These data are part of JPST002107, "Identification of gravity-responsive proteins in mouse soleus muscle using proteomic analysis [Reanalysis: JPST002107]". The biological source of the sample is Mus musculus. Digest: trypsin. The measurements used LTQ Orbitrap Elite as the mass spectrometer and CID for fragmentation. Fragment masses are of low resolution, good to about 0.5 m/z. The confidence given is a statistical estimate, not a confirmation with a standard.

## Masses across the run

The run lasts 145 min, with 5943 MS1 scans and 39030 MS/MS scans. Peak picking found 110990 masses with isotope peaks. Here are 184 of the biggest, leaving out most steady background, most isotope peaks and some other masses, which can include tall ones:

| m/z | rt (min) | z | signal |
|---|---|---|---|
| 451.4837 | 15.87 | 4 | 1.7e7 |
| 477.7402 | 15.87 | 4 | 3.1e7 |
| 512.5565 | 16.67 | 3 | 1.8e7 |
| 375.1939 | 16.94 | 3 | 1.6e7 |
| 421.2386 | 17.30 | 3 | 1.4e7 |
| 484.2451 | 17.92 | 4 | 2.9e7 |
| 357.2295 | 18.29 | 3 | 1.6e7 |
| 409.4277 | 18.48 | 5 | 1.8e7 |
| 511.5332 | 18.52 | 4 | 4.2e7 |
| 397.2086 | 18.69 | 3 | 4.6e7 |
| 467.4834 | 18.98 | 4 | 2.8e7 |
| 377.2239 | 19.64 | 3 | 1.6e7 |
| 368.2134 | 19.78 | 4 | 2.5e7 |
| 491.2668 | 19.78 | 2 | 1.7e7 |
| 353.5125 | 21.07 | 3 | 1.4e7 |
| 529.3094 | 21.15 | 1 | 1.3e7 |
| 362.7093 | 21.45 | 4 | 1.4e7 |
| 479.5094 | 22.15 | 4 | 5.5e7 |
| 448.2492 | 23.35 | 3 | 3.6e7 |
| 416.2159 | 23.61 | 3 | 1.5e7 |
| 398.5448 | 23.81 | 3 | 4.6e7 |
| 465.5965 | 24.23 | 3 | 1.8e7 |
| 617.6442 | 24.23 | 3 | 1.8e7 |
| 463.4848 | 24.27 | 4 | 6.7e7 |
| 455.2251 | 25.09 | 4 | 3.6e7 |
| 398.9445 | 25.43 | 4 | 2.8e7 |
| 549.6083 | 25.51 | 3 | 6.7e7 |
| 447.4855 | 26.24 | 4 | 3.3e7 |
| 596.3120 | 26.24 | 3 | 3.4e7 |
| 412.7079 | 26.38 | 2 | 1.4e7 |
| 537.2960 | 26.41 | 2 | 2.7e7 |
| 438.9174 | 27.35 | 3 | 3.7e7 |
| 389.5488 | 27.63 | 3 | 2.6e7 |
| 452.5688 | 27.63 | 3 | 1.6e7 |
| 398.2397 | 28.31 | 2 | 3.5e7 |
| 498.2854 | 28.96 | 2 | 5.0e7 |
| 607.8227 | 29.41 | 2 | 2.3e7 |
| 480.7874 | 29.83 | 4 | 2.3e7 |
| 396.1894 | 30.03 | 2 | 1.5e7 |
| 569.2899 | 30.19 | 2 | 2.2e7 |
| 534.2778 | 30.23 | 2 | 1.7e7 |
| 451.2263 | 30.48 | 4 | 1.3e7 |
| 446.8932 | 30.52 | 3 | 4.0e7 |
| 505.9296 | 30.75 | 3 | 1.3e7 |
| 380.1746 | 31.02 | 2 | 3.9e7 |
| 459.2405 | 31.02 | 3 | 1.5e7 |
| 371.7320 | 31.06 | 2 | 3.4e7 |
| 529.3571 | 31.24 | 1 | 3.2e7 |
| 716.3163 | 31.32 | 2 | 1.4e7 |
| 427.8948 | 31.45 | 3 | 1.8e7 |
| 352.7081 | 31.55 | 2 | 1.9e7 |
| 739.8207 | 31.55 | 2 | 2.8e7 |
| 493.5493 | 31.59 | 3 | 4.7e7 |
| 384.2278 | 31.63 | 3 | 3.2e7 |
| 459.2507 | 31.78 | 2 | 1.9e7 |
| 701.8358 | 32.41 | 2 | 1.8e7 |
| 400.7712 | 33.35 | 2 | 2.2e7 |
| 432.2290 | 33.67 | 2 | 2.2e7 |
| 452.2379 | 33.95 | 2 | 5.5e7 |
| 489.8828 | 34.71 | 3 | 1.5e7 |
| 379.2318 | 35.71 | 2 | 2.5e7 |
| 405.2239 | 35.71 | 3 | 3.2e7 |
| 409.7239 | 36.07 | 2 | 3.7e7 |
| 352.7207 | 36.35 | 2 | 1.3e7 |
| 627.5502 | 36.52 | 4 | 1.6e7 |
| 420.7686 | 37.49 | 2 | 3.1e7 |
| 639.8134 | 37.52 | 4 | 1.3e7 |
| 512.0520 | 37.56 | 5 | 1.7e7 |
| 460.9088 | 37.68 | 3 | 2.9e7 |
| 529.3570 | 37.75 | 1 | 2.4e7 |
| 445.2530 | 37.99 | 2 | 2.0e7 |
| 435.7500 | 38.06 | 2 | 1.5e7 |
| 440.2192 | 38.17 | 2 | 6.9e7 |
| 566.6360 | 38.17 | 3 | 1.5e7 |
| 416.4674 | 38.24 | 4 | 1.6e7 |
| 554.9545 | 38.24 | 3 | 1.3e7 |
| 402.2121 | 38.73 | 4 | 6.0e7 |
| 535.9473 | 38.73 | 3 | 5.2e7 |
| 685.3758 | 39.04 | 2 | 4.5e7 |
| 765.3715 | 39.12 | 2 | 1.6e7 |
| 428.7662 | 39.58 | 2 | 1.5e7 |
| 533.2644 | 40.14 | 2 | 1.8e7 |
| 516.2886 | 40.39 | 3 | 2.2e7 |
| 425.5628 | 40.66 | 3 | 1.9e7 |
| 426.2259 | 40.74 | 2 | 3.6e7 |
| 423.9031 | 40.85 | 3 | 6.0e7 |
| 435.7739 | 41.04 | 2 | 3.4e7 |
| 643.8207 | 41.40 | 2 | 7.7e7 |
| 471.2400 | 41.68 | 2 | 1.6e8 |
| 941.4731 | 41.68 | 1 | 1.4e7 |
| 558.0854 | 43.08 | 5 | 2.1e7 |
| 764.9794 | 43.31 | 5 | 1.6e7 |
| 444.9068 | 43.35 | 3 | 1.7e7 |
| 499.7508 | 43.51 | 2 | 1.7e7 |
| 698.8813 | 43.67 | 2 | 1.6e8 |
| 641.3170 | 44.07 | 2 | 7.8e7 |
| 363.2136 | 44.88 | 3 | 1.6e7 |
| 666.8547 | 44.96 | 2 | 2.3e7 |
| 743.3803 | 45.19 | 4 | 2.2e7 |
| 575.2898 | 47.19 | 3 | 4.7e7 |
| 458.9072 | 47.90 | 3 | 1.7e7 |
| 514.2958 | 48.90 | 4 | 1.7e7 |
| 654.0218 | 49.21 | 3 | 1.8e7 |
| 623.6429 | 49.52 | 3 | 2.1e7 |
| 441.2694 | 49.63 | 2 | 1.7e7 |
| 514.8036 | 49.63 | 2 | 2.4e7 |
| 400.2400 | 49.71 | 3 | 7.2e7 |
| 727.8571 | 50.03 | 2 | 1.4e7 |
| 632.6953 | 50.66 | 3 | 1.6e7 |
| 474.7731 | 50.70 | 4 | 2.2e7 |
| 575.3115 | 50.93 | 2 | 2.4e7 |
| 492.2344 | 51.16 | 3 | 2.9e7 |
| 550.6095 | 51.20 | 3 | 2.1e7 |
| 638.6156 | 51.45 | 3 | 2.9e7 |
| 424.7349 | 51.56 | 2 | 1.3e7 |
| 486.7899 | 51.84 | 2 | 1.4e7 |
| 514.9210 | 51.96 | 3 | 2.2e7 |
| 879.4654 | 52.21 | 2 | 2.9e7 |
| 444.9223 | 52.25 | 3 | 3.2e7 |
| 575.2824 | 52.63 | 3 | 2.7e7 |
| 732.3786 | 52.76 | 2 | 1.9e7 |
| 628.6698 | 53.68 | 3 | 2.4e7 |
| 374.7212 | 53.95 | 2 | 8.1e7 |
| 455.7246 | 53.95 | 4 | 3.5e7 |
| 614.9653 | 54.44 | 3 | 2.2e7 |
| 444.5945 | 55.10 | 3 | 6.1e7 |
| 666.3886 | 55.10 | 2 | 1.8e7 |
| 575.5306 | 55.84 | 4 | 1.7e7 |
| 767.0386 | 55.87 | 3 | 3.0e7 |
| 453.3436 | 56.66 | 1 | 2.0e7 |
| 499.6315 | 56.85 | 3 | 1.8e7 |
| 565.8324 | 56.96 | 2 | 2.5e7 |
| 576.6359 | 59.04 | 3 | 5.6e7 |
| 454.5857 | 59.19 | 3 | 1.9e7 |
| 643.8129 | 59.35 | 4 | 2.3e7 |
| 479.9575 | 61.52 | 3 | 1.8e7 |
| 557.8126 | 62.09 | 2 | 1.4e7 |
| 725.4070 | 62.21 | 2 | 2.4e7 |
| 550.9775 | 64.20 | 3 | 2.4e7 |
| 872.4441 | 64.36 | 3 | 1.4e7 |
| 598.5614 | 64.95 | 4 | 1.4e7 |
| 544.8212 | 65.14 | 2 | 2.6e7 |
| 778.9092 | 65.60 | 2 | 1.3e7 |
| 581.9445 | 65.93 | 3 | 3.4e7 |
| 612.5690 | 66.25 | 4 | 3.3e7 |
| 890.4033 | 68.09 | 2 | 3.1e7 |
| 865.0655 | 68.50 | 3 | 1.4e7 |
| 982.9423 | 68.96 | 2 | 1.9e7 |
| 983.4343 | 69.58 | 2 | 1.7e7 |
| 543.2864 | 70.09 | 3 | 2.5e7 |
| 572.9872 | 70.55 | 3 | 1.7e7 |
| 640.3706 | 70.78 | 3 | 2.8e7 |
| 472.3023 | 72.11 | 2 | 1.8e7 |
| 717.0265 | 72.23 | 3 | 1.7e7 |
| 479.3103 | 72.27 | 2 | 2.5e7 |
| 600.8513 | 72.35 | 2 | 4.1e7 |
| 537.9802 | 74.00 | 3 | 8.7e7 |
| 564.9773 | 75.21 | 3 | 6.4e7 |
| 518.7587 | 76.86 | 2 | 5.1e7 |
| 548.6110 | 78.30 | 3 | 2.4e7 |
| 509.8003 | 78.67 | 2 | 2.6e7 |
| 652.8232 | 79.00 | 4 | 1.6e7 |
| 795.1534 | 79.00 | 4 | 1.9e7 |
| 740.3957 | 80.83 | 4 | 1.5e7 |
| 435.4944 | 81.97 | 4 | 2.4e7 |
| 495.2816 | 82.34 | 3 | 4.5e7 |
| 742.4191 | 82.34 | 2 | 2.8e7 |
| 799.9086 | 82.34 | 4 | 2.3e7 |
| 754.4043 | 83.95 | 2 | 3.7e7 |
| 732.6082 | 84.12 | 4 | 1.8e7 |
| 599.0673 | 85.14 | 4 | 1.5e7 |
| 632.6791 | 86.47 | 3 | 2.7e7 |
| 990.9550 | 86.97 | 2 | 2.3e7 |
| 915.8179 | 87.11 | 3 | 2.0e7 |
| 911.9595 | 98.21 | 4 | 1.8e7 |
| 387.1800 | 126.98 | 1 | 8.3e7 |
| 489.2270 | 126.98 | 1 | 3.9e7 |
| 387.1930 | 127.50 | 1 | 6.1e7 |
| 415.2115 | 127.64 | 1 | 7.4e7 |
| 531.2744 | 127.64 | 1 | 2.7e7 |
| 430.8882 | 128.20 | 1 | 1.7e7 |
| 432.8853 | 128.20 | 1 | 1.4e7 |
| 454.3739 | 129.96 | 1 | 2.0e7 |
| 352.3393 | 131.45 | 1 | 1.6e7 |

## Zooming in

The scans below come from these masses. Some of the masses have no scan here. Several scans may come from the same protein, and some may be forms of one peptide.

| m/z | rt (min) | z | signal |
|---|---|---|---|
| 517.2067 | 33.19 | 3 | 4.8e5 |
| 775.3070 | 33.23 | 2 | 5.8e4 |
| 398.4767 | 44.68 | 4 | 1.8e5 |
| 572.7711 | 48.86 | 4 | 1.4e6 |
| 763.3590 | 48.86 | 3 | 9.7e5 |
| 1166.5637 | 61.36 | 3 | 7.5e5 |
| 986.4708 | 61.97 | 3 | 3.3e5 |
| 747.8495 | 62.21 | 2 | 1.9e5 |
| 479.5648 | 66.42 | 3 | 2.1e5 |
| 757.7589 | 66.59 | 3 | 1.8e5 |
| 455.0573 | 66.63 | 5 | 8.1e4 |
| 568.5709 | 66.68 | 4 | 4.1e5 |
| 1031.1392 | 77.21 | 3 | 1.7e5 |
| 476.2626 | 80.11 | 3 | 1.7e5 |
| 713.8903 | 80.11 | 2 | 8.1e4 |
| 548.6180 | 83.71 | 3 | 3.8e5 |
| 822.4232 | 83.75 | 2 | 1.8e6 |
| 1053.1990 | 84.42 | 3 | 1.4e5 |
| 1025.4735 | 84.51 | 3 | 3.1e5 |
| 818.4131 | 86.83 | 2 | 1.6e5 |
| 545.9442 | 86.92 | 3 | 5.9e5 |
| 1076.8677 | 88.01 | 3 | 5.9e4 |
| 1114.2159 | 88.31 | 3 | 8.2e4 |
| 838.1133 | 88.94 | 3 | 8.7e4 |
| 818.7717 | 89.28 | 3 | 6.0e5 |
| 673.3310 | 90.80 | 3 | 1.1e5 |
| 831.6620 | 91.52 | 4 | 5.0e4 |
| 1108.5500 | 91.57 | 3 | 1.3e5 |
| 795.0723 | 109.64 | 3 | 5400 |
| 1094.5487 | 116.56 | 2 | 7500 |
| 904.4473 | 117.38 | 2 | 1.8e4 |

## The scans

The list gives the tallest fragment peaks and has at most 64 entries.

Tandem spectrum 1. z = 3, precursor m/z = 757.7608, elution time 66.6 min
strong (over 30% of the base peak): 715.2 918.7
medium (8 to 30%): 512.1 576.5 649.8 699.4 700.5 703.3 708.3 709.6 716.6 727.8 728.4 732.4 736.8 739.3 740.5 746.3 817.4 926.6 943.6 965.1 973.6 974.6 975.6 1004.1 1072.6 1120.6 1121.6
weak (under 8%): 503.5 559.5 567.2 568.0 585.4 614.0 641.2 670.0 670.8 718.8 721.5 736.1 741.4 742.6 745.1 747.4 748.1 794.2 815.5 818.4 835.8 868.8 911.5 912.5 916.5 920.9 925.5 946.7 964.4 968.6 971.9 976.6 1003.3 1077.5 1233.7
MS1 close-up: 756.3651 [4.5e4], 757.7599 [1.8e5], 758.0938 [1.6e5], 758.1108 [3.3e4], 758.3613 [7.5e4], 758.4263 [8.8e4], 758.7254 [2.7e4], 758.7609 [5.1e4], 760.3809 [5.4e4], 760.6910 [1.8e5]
Matched peaks: 716.6 y6, 817.4 y7 +T, 916.5 y8 +V, 973.6 y9 +G, 1120.6 y10 +F, 1233.7 y11 +I, 925.5 y16^2, 715.2 y19^3 +HGV, 585.4 b5, 576.5 b10^2, 649.8 b11^2 +F, 728.4 b13^2 +GV, 699.4 b6 or y6-NH3, 818.4 y7 isotope, 974.6 y9 isotope, 1121.6 y10 isotope
Proposed sequence: KHGVYNPNKIFGVTTLDIVR
Confidence in the match: 99%
Runners-up: n/a

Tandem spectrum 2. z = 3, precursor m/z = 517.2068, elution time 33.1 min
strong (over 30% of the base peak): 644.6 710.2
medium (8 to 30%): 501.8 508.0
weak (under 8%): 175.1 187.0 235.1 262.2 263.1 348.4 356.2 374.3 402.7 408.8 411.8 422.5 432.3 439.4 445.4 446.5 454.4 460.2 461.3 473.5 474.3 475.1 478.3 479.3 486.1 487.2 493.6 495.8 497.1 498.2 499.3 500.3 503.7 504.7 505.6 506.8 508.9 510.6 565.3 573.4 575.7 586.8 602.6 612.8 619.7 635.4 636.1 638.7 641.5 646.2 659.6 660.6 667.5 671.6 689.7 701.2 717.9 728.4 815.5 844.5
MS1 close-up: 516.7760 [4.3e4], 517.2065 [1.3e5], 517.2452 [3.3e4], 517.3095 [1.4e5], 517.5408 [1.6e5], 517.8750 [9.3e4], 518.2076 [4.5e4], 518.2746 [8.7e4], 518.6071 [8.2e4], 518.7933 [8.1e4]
Matched peaks: 586.8 y10^2, 710.2 y12^2 +MN(+0.98), 263.1 b2 +MM, 460.2 y4-H2O, 235.1 a2, 644.6 y11^2 or b11^2, 461.3 y4-H2O isotope
Proposed sequence: MMN(+0.98)GSHYSYSESR
Confidence in the match: 80%
Runners-up: n/a

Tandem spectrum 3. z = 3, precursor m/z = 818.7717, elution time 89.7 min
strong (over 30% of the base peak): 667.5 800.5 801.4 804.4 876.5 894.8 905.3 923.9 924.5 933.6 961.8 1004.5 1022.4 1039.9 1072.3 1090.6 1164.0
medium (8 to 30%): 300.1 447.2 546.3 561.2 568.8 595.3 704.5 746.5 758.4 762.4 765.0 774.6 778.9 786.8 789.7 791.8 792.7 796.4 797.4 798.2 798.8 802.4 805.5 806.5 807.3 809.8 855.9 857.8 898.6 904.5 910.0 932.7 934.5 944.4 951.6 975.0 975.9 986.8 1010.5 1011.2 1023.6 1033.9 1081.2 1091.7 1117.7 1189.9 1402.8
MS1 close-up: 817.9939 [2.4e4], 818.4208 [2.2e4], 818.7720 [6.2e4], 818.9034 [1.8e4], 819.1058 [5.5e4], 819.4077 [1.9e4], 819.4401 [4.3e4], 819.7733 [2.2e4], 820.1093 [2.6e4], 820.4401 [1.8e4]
Matched peaks: 796.4 y7, 933.6 y8 +H, 1004.5 y9 +A, 1117.7 y10 +L, 1402.8 y13 +TAL, 778.9 y15^2 +GP, 986.8 y19^2, 1022.4 y20^2 +A, 1164.0 y23^2 +GLI, 898.6 b9, 944.4 b19^2, 667.5 y6 or b7, 894.8 b18^2 or y17^2, 934.5 y8 isotope
Proposed sequence: KGLIAAIC(+57.02)AGPTALLAHEVGFGC(+57.02)K
Confidence in the match: 99%
Runners-up: n/a

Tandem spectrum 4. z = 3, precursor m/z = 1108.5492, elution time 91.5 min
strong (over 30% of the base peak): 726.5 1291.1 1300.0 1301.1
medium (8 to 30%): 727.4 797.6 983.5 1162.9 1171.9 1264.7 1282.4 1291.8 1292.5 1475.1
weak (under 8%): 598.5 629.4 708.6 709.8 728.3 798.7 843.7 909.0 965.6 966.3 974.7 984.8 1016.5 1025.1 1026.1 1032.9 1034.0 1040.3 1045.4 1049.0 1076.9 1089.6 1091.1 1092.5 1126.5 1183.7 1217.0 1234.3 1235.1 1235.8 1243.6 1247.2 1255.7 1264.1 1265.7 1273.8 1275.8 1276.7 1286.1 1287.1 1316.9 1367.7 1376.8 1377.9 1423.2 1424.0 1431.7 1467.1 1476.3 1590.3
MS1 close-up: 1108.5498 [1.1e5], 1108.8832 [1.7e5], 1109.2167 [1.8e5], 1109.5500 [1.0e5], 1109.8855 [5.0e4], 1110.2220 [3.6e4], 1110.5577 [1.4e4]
Matched peaks: 629.4 y6, 726.5 y7 +P, 797.6 y8 +A, 983.5 y9 +W, 1275.8 y11 +YE, 1376.8 y12 +T, 1273.8 b12, 974.7 b18^2, 1025.1 b19^2 +T, 1300.0 b23^2, 1291.1 b23-H2O^2 or b23-NH3^2, 1475.1 y27^2 or b27^2, 727.4 y7 isotope, 798.7 y8 isotope, 1377.9 y12 isotope
Proposed sequence: MIMTNPIATGKDPTFDTITYEWAPPGVTQK
Confidence in the match: 90%
Runners-up: n/a

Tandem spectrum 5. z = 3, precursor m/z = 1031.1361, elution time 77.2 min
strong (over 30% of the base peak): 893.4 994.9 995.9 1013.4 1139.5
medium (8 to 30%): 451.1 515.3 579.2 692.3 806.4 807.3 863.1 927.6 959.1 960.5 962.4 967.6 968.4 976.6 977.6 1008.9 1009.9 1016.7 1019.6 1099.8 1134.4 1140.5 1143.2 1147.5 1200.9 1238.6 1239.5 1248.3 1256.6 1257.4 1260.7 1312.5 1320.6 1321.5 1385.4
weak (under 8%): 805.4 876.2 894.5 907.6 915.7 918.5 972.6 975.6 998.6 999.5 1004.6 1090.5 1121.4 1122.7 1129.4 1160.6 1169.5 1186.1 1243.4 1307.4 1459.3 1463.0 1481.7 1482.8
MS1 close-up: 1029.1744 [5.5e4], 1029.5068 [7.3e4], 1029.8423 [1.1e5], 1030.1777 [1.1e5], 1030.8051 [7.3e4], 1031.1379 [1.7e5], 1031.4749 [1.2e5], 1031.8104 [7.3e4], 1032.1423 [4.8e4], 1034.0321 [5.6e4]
Matched peaks: 451.1 y3 +EM(+15.99)R, 579.2 y4 +Q, 692.3 y5 +I, 806.4 y6 +N, 893.4 y7 +S, 1139.5 y9 +DM, 1238.6 y10 +V, 1481.7 y12 +NE, 972.6 y16^2, 1147.5 b10, 1260.7 b11 +L, 805.4 b14^2 +TTF, 976.6 b17^2 +NEV, 1099.8 b19^2 +DM, 1143.2 b20^2 +S, 1256.6 b22^2 +NI, 1320.6 b23^2 +Q, 1385.4 b24^2 +E, 1121.4 y9-H2O, 998.6 b9-H2O, 967.6 b17-H2O^2, 1090.5 b19-H2O^2, 807.3 y6 isotope, 894.5 y7 isotope, 1140.5 y9 isotope, 1239.5 y10 isotope, 1482.8 y12 isotope
Proposed sequence: LKEAQNTC(+57.02)AMLTTFNEVDMSNIQEM(+15.99)R selected as M+1
Confidence in the match: 75%
Runners-up: LKEAQNTC(+57.02)AMLTTFN(+0.98)EVDMSNIQEM(+15.99)R (prob. 10%)
Deamidation and a 13C precursor both add about 1 Da.

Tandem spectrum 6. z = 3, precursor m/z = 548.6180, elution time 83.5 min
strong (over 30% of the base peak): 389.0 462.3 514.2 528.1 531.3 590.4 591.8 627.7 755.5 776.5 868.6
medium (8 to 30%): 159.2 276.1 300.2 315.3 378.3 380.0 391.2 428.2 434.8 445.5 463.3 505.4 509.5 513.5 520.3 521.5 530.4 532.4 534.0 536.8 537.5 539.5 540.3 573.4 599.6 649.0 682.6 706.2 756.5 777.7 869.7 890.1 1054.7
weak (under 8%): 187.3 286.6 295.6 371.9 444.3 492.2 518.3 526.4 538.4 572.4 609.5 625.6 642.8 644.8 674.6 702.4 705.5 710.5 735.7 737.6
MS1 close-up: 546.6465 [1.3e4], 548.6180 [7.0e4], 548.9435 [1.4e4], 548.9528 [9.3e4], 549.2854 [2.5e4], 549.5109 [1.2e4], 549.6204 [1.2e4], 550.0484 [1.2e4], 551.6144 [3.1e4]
Matched peaks: 276.1 y2 +TR, 391.2 y3 +D, 462.3 y4 +A, 590.4 y5 +Q, 776.5 y6 +W, 389.0 y6^2, 445.5 y7^2 +L, 509.5 y8^2 +Q, 300.2 b3 +TPT, 755.5 b7, 378.3 b7^2, 868.6 b8 +L, 434.8 b8^2, 1054.7 b9 +W, 528.1 b9^2, 591.8 b10^2 +Q, 627.7 b11^2 +A, 735.7 b13^2 +DT, 444.3 y4-H2O, 572.4 y5-H2O, 573.4 y5-NH3, 609.5 b6-H2O, 737.6 b7-H2O, 159.2 immonium W, 463.3 y4 isotope, 756.5 b7 isotope, 777.7 y6 isotope, 869.7 b8 isotope
Proposed sequence: TPTDLVQLWQADTR
Confidence in the match: 99%
Runners-up: n/a

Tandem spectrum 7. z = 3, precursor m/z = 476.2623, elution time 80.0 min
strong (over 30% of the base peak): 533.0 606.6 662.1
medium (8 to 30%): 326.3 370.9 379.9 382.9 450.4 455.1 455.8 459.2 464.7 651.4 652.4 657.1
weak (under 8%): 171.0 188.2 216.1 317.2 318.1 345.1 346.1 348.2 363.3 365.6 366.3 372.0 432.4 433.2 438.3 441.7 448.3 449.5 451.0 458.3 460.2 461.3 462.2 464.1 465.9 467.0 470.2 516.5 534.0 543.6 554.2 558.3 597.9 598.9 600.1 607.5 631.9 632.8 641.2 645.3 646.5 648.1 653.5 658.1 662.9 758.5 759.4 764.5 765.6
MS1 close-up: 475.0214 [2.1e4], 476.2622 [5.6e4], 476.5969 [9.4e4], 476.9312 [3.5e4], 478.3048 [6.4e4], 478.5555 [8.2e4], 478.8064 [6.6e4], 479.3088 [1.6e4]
Matched peaks: 554.2 y4, 651.4 y5 +P, 326.3 y5^2, 764.5 y6 +L, 382.9 y6^2, 533.0 y9^2 +N(+0.98)GK, 606.6 y10^2 +F, 657.1 y11^2 +T, 216.1 b2 +NT, 363.3 b3 +F, 345.1 b3-H2O, 379.9 b7-H2O^2, 652.4 y5 isotope, 765.6 y6 isotope
Proposed sequence: NTFN(+0.98)GKLPFLFK
Confidence in the match: 90%
Runners-up: n/a

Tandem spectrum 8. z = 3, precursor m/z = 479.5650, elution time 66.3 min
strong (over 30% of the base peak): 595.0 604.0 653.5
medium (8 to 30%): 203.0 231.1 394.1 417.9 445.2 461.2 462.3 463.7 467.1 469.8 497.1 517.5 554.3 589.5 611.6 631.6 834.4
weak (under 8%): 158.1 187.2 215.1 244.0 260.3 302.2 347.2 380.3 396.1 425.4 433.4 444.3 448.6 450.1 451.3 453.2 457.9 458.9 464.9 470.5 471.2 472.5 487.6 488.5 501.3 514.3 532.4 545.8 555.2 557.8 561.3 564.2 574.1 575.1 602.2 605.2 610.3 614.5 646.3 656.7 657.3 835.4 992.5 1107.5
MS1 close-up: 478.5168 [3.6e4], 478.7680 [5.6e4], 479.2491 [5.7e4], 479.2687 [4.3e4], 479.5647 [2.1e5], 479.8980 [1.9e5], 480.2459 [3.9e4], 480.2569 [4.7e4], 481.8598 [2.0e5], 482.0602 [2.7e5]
Matched peaks: 260.3 y2 +IK, 347.2 y3 +S, 444.3 y4 +P, 501.3 y5 +G, 602.2 y6 +T, 604.0 y12^2, 231.1 b2 +ET, 497.1 b10^2, 545.8 b11^2 +P, 589.5 b12^2 +S, 595.0 y12-H2O^2, 203.0 a2, 462.3 a5
Proposed sequence: ETSTASEETGPSIK
Confidence in the match: 45%
Runners-up: n/a

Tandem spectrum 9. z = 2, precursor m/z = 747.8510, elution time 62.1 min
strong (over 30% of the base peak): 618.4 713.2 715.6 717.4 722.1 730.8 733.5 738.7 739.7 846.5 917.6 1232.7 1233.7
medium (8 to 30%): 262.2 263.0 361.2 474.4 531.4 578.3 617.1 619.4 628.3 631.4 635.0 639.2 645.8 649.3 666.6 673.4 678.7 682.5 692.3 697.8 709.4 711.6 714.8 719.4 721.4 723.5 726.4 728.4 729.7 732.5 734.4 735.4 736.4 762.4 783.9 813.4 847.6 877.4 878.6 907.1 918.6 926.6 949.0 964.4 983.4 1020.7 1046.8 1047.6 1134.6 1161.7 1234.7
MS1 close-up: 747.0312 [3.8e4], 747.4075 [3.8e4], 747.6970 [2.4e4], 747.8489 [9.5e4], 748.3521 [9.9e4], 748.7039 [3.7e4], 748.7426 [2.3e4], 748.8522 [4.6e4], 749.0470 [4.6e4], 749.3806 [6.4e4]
Matched peaks: 262.2 y2 +SR, 361.2 y3 +V, 474.4 y4 +L, 531.4 y5 +G, 618.4 y6 +S, 733.5 y7 +D, 846.5 y8 +L, 917.6 y9 +A, 1046.8 y10 +E, 1161.7 y11 +D, 1232.7 y12 +A, 617.1 y12^2, 682.5 y13^2 +M, 578.3 b5, 649.3 b6 +A, 762.4 b7 +L, 877.4 b8 +D, 964.4 b9 +S, 1134.6 b11 +GL, 738.7 prec-H2O^2, 619.4 y6 isotope, 734.4 y7 isotope, 847.6 y8 isotope, 878.6 b8 isotope, 918.6 y9 isotope, 1047.6 y10 isotope
Proposed sequence: MMADEALDSGLVSR
Confidence in the match: 99%
Runners-up: n/a

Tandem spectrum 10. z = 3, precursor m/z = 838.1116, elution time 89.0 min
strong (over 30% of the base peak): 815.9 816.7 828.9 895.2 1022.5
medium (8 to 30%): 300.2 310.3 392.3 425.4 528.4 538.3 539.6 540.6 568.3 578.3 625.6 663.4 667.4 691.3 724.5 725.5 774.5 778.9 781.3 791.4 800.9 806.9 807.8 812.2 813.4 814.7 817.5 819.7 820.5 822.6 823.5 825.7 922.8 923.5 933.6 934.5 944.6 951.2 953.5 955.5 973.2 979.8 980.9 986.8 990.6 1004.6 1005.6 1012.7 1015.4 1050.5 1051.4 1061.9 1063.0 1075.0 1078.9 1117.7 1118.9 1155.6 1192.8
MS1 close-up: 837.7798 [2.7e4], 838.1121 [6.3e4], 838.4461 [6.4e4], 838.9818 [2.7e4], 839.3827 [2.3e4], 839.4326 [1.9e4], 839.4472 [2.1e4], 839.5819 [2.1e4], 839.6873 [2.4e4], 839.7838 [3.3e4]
Matched peaks: 568.3 y5, 667.4 y6 +V, 933.6 y8 +HE, 1004.6 y9 +A, 1117.7 y10 +L, 951.2 y18^2, 986.8 y19^2 +A, 1022.5 y20^2 +A, 1078.9 y21^2 +I, 923.5 b18^2, 973.2 b19^2 +V, 934.5 y8 isotope, 1005.6 y9 isotope
Proposed sequence: K(+58.01)GLIAAIC(+57.02)AGPTALLAHEVGFGC(+57.02)K
Confidence in the match: 30%
Runners-up: n/a

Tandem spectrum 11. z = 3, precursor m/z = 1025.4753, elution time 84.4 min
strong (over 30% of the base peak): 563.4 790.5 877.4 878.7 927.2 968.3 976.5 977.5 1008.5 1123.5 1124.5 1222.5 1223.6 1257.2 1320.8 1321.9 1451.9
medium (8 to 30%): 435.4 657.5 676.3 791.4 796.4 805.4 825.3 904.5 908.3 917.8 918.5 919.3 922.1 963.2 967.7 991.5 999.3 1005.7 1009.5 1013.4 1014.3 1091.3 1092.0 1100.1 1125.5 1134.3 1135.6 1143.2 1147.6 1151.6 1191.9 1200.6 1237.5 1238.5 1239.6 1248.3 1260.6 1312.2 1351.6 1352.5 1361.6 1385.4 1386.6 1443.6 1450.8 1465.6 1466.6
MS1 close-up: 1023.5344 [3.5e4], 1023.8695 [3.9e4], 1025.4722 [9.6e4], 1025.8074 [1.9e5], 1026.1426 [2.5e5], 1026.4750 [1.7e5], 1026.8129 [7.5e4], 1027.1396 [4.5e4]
Matched peaks: 435.4 y3 +EMR, 563.4 y4 +Q, 790.5 y6 +NI, 877.4 y7 +S, 1008.5 y8 +M, 1123.5 y9 +D, 1222.5 y10 +V, 1351.6 y11 +E, 1465.6 y12 +N, 908.3 y15^2 +TTF, 1352.5 y23^2, 1147.6 b10, 1260.6 b11 +L, 1361.6 b12 +T, 805.4 b14^2 +TF, 927.2 b16^2 +NE, 976.5 b17^2 +V, 1143.2 b20^2 +DMS, 1320.8 b23^2 +NIQ, 1385.4 b24^2 +E, 1450.8 b25^2 +M, 796.4 b14-H2O^2, 967.7 b17-H2O^2, 676.3 y5 or y11^2, 791.4 y6 isotope, 1009.5 y8 isotope, 1124.5 y9 isotope
Proposed sequence: LKEAQNTC(+57.02)AMLTTFNEVDMSNIQEMR
Confidence in the match: 99%
Runners-up: n/a

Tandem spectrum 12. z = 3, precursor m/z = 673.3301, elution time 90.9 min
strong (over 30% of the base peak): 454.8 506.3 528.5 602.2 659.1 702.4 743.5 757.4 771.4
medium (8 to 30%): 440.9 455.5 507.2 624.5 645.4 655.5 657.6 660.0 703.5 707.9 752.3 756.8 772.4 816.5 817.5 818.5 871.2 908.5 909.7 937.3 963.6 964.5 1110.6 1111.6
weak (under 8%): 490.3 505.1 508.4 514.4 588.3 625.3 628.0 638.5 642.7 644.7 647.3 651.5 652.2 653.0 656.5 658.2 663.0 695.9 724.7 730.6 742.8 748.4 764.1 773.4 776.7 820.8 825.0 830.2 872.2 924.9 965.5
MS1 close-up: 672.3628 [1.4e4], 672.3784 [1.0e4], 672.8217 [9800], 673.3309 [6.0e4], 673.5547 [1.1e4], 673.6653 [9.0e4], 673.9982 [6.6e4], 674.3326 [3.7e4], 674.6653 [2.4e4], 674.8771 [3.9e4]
Matched peaks: 506.3 y4, 702.4 y6 +PV, 816.5 y7 +N, 963.6 y8 +F, 1110.6 y9 +F, 624.5 y10^2 +H, 658.2 b6, 771.4 b7 +L, 908.5 b8 +H, 454.8 b8^2, 528.5 b9^2 +F, 602.2 b10^2 +F, 659.1 b11^2 +N, 756.8 b13^2 +PV, 871.2 b15^2 +PM, 588.3 y5-NH3, 507.2 y4 isotope, 703.5 y6 isotope, 772.4 b7 isotope, 817.5 y7 isotope, 964.5 y8 isotope, 1111.6 y9 isotope
Proposed sequence: (-17.03)-QDRFAGLHFFNPVPMMK
Confidence in the match: 99%
Runners-up: n/a

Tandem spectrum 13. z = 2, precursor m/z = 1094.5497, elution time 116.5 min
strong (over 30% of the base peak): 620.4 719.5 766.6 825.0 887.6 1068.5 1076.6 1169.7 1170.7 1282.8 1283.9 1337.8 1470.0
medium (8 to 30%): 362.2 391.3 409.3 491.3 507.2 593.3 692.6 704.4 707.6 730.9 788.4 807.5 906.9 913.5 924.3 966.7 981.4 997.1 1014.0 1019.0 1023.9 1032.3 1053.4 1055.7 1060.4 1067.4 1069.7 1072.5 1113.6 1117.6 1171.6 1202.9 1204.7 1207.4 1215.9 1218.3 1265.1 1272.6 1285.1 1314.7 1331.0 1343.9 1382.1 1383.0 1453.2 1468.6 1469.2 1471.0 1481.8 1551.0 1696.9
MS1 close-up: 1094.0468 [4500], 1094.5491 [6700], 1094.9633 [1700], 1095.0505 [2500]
Matched peaks: 707.6 y6, 1169.7 y10, 1282.8 y11 +L, 1696.9 y15, 913.5 y16^2 +E, 807.5 b7, 1076.6 b10 +VLG, 1481.8 b13 +FEE, 593.3 a5, 1170.7 y10 isotope
Proposed sequence: (+43.01)-ATFEEVSVLGFEEFDKAVK
Confidence in the match: 35%
Runners-up: n/a

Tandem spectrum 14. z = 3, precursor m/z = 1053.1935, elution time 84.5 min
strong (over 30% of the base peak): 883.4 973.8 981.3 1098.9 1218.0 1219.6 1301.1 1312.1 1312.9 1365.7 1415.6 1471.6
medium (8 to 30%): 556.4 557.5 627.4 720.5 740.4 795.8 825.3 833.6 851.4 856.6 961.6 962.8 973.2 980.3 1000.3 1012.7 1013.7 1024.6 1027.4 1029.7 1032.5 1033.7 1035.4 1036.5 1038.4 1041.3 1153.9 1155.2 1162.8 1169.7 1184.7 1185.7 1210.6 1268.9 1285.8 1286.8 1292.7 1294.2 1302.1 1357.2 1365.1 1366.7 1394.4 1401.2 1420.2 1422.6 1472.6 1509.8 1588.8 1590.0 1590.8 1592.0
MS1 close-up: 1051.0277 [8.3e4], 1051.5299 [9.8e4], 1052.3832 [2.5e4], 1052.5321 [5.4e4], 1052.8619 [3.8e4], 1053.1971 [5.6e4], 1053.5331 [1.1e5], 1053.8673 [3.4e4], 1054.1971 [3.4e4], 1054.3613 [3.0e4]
Matched peaks: 556.4 y5, 627.4 y6 +A, 856.6 y8 +ND, 1012.7 y10 +GV, 1184.7 y12 +GD, 1285.8 y13 +T, 1588.8 y16 +TAM, 851.4 y17^2 +I, 973.8 y19^2 +DE, 1098.9 y21^2 +SY, 1219.6 y23^2 +LQ(+0.98), 1301.1 y24^2 +Y, 1365.7 y25^2 +E, 1415.6 y26^2 +V, 1471.6 y27^2 +I, 720.5 b6, 833.6 b7 +L, 1013.7 y10 isotope, 1185.7 y12 isotope, 1286.8 y13 isotope, 1590.0 y16 isotope
Proposed sequence: SKIVEYLQ(+0.98)SYDEITAMTGDGVNDAPALKK
Confidence in the match: 45%
Runners-up: SKIVEYLQSYDEITAMTGDGVN(+0.98)DAPALKK (prob. 10%)
These differ only in where the modification sits.

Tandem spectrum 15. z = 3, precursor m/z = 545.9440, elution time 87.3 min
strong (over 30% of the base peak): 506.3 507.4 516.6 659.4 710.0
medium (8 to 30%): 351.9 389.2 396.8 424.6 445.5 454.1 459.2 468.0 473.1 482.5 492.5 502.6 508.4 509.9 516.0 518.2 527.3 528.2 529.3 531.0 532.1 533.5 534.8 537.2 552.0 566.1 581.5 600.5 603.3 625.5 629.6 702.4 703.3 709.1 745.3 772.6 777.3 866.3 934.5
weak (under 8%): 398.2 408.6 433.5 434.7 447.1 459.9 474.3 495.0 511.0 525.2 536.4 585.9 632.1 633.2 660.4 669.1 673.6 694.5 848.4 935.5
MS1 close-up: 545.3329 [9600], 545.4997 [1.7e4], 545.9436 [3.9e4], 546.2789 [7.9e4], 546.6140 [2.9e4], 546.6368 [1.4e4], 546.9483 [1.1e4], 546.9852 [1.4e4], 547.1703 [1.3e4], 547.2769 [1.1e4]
Relative to scan 12, the neutral mass is about 382.16 Da lighter. Shared peaks include that scan's y4 and y6. Shifted by that mass, divided by the ion's charge: scan 12's b7 to 389.2 (b4 here), b11^2 to 468.0 (b8^2 here), b13^2 to 566.1 (b10^2 here).
Matched peaks: 506.3 y4, 702.4 y6 +PV, 351.9 y6^2, 482.5 y8^2 +FN, 389.2 b4, 934.5 b8, 468.0 b8^2, 516.6 b9^2 +P, 566.1 b10^2 +V, 745.3 b13^2 or y13^2, 507.4 y4 isotope, 703.3 y6 isotope, 935.5 b8 isotope
Proposed sequence: FAGLHFFNPVPMMK
Confidence in the match: 99%
Runners-up: n/a

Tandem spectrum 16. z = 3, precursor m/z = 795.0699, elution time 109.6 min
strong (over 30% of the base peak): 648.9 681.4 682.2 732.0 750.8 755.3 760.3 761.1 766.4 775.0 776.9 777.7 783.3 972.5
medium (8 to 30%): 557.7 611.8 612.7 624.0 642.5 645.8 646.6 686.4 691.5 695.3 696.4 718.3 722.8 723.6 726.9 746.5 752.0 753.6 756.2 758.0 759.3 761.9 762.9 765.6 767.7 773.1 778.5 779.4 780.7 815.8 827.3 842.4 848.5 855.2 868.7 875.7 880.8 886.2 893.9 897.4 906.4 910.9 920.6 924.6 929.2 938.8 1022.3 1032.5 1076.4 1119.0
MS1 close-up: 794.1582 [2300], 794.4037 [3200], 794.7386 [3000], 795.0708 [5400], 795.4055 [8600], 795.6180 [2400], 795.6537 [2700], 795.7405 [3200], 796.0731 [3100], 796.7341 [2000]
Matched peaks: 691.5 y7, 875.7 y9 +AL, 696.4 y14^2, 855.2 y17^2 +DAM, 645.8 b11^2, 681.4 b12^2 +A, 755.3 b13^2 +F, 1119.0 b21^2
Proposed sequence: (+57.02)-VFQDKDAMLNAAFALAADISSK
Confidence in the match: 30%
Runners-up: n/a

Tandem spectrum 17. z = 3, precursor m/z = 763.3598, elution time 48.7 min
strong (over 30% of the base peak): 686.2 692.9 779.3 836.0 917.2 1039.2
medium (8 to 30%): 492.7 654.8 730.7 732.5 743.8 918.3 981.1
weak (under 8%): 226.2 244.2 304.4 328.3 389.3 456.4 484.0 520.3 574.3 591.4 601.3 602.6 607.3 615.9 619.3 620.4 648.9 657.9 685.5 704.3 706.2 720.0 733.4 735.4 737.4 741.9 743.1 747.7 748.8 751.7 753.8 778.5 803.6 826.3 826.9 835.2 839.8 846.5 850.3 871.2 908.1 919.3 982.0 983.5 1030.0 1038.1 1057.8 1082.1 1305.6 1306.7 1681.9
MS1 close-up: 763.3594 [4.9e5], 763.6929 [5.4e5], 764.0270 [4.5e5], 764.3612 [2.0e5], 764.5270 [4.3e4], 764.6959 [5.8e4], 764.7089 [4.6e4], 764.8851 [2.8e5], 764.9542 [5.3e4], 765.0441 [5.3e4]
Matched peaks: 607.3 y4, 304.4 y4^2, 983.5 y7 +TC(+57.02)D, 492.7 y7^2, 686.2 y12^2, 743.8 y13^2 +D, 779.3 y14^2 +A, 917.2 y16^2 +YL, 981.1 y17^2 +K, 654.8 y17^3, 692.9 y18^3 +D, 730.7 y19^3 +I, 456.4 b4, 619.3 b5 +Y, 732.5 b6 +L, 803.6 b7 +A, 1305.6 b13, 1681.9 b16 +TC(+57.02)D, 908.1 y16-H2O^2, 601.3 b5-H2O, 591.4 a5, 733.4 b6 isotope, 1306.7 b13 isotope
Proposed sequence: VIDKYLADGGSADTC(+57.02)DEFRR
Confidence in the match: 99%
Runners-up: n/a

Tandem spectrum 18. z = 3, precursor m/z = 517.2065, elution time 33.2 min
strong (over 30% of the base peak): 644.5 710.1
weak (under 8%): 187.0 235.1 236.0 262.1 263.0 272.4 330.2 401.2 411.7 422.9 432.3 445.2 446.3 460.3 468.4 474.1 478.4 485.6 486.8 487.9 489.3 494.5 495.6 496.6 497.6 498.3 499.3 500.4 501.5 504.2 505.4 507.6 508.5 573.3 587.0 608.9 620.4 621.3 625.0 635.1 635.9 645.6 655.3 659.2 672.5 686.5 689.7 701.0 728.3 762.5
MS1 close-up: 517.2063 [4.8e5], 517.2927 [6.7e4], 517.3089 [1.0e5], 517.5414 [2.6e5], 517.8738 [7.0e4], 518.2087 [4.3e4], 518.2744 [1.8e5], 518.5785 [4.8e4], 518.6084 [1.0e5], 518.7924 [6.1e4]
Matched peaks: 262.1 y2 +SR, 587.0 y10^2, 644.5 y11^2 +N(+0.98), 710.1 y12^2 +M, 263.0 b2 +MM, 460.3 y4-H2O, 235.1 a2
Proposed sequence: MMN(+0.98)GSHYSYSESR
Confidence in the match: 90%
Runners-up: n/a

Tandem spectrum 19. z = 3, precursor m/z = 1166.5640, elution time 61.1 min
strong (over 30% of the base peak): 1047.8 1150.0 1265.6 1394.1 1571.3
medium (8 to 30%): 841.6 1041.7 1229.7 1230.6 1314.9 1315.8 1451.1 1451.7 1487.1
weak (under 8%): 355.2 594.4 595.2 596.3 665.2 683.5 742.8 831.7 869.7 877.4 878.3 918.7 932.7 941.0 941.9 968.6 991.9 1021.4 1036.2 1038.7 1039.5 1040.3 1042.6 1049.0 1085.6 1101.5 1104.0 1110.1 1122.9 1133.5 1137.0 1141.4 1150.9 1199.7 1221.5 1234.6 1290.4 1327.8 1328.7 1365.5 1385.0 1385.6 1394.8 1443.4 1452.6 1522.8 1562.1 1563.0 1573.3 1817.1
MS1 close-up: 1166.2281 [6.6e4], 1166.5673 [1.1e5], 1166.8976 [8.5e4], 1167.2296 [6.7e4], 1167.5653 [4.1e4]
Matched peaks: 1328.7 y12, 1150.0 y20^2, 1229.7 y21^2 +C(+57.02), 1265.6 y22^2 +A, 1314.9 y23^2 +V, 1365.5 y24^2 +T, 1394.1 y25^2 +G, 1451.7 y26^2 +D, 1487.1 y27^2 +A, 1522.8 y28^2 +A, 1571.3 y29^2 +P, 1047.8 y29^3, 1110.1 y31^3 +GE, 968.6 b11, 1290.4 b25^2
Proposed sequence: VAGEPAADGTVAC(+57.02)PC(+57.02)C(+57.02)QAPTRPQ(+0.98)ALSTNLQLSR
Confidence in the match: 50%
Runners-up: VAGEPAADGTVAC(+57.02)PC(+57.02)C(+57.02)QAPTRPQALSTN(+0.98)LQLSR (prob. 10%); VAGEPAADGTVAC(+57.02)PC(+57.02)C(+57.02)Q(+0.98)APTRPQALSTNLQLSR (prob. 10%); VAGEPAADGTVAC(+57.02)PC(+57.02)C(+57.02)QAPTRPQALSTNLQ(+0.98)LSR (prob. 5%)
These differ only in where the modification sits.

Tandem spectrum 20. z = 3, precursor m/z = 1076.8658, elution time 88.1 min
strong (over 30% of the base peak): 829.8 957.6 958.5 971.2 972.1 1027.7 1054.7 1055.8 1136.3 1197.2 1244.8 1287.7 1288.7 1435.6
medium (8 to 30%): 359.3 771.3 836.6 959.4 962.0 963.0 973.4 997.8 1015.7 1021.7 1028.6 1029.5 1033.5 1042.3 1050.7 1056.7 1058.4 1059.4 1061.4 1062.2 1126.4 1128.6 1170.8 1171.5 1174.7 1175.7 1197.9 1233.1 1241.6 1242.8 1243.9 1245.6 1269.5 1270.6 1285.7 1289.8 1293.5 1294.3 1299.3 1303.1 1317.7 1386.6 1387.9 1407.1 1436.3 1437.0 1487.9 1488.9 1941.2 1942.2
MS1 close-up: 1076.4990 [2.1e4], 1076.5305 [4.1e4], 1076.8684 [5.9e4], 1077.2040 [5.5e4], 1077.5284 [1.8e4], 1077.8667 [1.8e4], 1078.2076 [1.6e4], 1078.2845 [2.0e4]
Matched peaks: 359.3 y3 +SPR, 957.6 y8, 1170.8 y10 +VN, 1285.7 y11 +D, 1386.6 y12 +T, 1487.9 y13 +T, 971.2 y17^2, 1027.7 y18^2 +I, 1303.1 y23^2, 1061.4 b9, 1174.7 b10 +L, 1287.7 b11 +I, 1029.5 b18^2, 1136.3 b20^2 +VN, 1435.6 b25^2, 962.0 y17-H2O^2, 958.5 y8 isotope, 1288.7 b11 isotope, 1488.9 y13 isotope
Proposed sequence: MQHLNPDPQLIPDQITTDVNPEC(+57.02)LVSPR selected as M+1
Confidence in the match: 55%
Runners-up: MQHLNPDPQLIPDQITTDVN(+0.98)PEC(+57.02)LVSPR (prob. 20%); MQHLNPDPQLIPDQ(+0.98)ITTDVNPEC(+57.02)LVSPR (prob. 5%)

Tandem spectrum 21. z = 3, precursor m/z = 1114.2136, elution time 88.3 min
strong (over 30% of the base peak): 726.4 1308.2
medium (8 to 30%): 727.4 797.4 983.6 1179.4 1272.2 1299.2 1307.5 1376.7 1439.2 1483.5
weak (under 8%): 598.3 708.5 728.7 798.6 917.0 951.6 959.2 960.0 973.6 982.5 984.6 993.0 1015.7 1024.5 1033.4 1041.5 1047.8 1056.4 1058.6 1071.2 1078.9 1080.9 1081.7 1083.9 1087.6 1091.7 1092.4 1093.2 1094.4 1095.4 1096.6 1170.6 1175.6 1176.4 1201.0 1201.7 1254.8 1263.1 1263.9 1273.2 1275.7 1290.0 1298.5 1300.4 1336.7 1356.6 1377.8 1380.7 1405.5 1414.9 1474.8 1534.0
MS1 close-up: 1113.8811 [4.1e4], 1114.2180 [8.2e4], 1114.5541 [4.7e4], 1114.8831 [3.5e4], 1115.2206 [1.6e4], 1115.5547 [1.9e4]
Matched peaks: 726.4 y7, 797.4 y8 +A, 983.6 y9 +W, 1275.7 y11 +YE, 1376.7 y12 +T, 1474.8 y27^2, 1179.4 b21^2, 1272.2 b22^2 +W, 1307.5 b23^2 +A, 708.5 y7-H2O, 727.4 y7 isotope, 984.6 y9 isotope, 1377.8 y12 isotope
Proposed sequence: M(+15.99)IMTNPIATGKDPTFDTITYEWAPPGVTQK selected as M+1
Confidence in the match: 35%
Runners-up: M(+15.99)IMTN(+0.98)PIATGKDPTFDTITYEWAPPGVTQK (prob. 20%); MIM(+15.99)TN(+0.98)PIATGKDPTFDTITYEWAPPGVTQK (prob. 20%)

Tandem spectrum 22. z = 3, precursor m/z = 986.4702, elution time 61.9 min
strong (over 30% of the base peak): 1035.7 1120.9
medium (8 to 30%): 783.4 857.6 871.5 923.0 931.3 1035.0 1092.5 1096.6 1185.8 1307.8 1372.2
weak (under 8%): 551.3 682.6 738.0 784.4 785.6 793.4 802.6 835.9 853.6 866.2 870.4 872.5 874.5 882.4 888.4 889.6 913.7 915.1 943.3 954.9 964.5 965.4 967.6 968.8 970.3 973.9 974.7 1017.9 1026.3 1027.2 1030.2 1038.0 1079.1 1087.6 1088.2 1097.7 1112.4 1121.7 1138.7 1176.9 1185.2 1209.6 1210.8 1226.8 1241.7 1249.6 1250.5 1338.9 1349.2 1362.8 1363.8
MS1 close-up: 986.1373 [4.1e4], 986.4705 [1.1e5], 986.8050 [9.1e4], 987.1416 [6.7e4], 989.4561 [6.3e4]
Matched peaks: 551.3 y5, 783.4 y7 +TM, 882.4 y8 +V, 1096.6 y10 +IT, 738.0 y13^2 +HQL, 1035.7 y18^2, 1092.5 y19^2 +N, 1120.9 y20^2 +G, 1185.8 y21^2 +E, 1307.8 y23^2 +DE, 1372.2 y24^2 +E, 888.4 b8, 931.3 b16^2, 1088.2 b19^2 +ITV, 1138.7 b20^2 +T, 857.6 y15-H2O^2, 870.4 b8-H2O, 871.5 b8-NH3, 784.4 y7 isotope, 872.5 b8-NH3 isotope, 1097.7 y10 isotope
Proposed sequence: LTEDEEGNPQLQQ(+0.98)HQLITVTMSSDSR
Confidence in the match: 30%
Runners-up: LTEDEEGNPQLQQHQLITVTMSSDSR selected as M+1 (prob. 25%); LTEDEEGNPQLQQHQ(+0.98)LITVTMSSDSR (prob. 20%); LTEDEEGNPQLQ(+0.98)QHQLITVTMSSDSR (prob. 10%)

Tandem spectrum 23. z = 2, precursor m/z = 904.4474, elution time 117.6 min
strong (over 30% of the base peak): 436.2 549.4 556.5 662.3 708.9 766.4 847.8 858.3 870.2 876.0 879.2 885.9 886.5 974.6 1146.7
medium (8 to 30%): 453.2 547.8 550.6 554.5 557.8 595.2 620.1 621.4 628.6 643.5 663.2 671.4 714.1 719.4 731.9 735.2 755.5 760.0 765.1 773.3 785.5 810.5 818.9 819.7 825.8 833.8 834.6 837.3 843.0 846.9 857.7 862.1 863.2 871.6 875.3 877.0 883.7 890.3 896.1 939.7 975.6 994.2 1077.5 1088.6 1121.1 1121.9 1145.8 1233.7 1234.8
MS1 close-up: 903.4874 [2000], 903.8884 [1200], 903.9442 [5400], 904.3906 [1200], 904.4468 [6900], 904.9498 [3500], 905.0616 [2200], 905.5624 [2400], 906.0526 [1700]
Matched peaks: 556.5 y5, 643.5 y6 +S, 974.6 y9 +PFS, 1088.6 y10 +N, 1145.8 y11 +G, 1234.8 b11-H2O, 975.6 y9 isotope
Proposed sequence: (+43.01)-MDFLLGNPFSSPVGQR
Confidence in the match: 80%
Runners-up: n/a

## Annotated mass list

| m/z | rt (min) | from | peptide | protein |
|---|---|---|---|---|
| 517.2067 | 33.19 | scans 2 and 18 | MMN(+0.98)GSHYSYSESR | Park7 |
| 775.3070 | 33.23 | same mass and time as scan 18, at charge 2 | MMN(+0.98)GSHYSYSESR | Park7 |
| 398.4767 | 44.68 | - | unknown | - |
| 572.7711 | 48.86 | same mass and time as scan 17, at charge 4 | VIDKYLADGGSADTC(+57.02)DEFRR | Ankrd2 |
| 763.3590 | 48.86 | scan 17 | VIDKYLADGGSADTC(+57.02)DEFRR | Ankrd2 |
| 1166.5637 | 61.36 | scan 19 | VAGEPAADGTVAC(+57.02)PC(+57.02)C(+57.02)QAPTRPQ(+0.98)ALSTNLQLSR (only a guess) | Trim72, if the peptide is right |
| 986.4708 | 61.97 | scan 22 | LTEDEEGNPQLQQ(+0.98)HQLITVTMSSDSR (modification uncertain) | Pdhx |
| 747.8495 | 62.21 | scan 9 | MMADEALDSGLVSR | Ech1 |
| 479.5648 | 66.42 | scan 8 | ETSTASEETGPSIK (only a guess) | - |
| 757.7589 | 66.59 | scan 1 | KHGVYNPNKIFGVTTLDIVR | Mdh2 |
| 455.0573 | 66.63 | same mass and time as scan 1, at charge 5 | KHGVYNPNKIFGVTTLDIVR | Mdh2 |
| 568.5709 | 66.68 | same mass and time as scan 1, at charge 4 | KHGVYNPNKIFGVTTLDIVR | Mdh2 |
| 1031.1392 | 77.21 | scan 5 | LKEAQNTC(+57.02)AMLTTFNEVDMSNIQEM(+15.99)R selected as M+1 (uncertain) | Dlst |
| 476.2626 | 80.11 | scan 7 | NTFN(+0.98)GKLPFLFK | Mpi |
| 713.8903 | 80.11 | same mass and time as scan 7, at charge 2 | NTFN(+0.98)GKLPFLFK | Mpi |
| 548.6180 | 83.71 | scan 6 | TPTDLVQLWQADTR | Ankrd2 |
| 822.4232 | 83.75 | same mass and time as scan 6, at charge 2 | TPTDLVQLWQADTR | Ankrd2 |
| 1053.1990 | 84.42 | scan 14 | SKIVEYLQ(+0.98)SYDEITAMTGDGVNDAPALKK (only a guess) | Atp2a1, if the peptide is right |
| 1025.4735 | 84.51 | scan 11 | LKEAQNTC(+57.02)AMLTTFNEVDMSNIQEMR | Dlst |
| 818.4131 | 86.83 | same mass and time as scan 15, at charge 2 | FAGLHFFNPVPMMK | Hadh |
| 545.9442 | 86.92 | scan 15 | FAGLHFFNPVPMMK | Hadh |
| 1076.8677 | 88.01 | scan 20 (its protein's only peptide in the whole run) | MQHLNPDPQLIPDQITTDVNPEC(+57.02)LVSPR selected as M+1 (uncertain) | Fermt2, if the peptide is right (rests on one peptide) |
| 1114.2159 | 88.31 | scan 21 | M(+15.99)IMTNPIATGKDPTFDTITYEWAPPGVTQK selected as M+1 (only a guess) | Lmcd1, if the peptide is right |
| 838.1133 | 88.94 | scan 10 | K(+58.01)GLIAAIC(+57.02)AGPTALLAHEVGFGC(+57.02)K (only a guess) | Park7, if the peptide is right |
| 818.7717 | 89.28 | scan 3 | KGLIAAIC(+57.02)AGPTALLAHEVGFGC(+57.02)K | Park7 |
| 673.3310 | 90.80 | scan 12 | (-17.03)-QDRFAGLHFFNPVPMMK | Hadh |
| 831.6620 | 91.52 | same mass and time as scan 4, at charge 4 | MIMTNPIATGKDPTFDTITYEWAPPGVTQK | Lmcd1 |
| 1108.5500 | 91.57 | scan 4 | MIMTNPIATGKDPTFDTITYEWAPPGVTQK | Lmcd1 |
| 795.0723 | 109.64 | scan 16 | (+57.02)-VFQDKDAMLNAAFALAADISSK (only a guess) | Ech1, if the peptide is right |
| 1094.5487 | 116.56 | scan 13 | (+43.01)-ATFEEVSVLGFEEFDKAVK (only a guess) | Txndc17, if the peptide is right |
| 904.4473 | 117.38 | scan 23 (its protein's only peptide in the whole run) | (+43.01)-MDFLLGNPFSSPVGQR (uncertain) | Tom1, if the peptide is right (rests on one peptide) |

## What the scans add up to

- Scans 3 and 18: 2 peptides of Parkinson disease protein 7 homolog (Park7, Q99LX0). These scans cover residues 99-122 and 133-145 of its 189 residues. Scans 2 and 10 may belong here too.
- Scans 6 and 17: 2 peptides of Ankyrin repeat domain-containing protein 2 (Ankrd2, Q9WV06). These scans cover residues 132-151 and 284-297 of its 328 residues.
- Scans 12 and 15: 2 peptides of Hydroxyacyl-coenzyme A dehydrogenase, mitochondrial (Hadh, Q61425). These scans cover residues 163-179 of its 314 residues.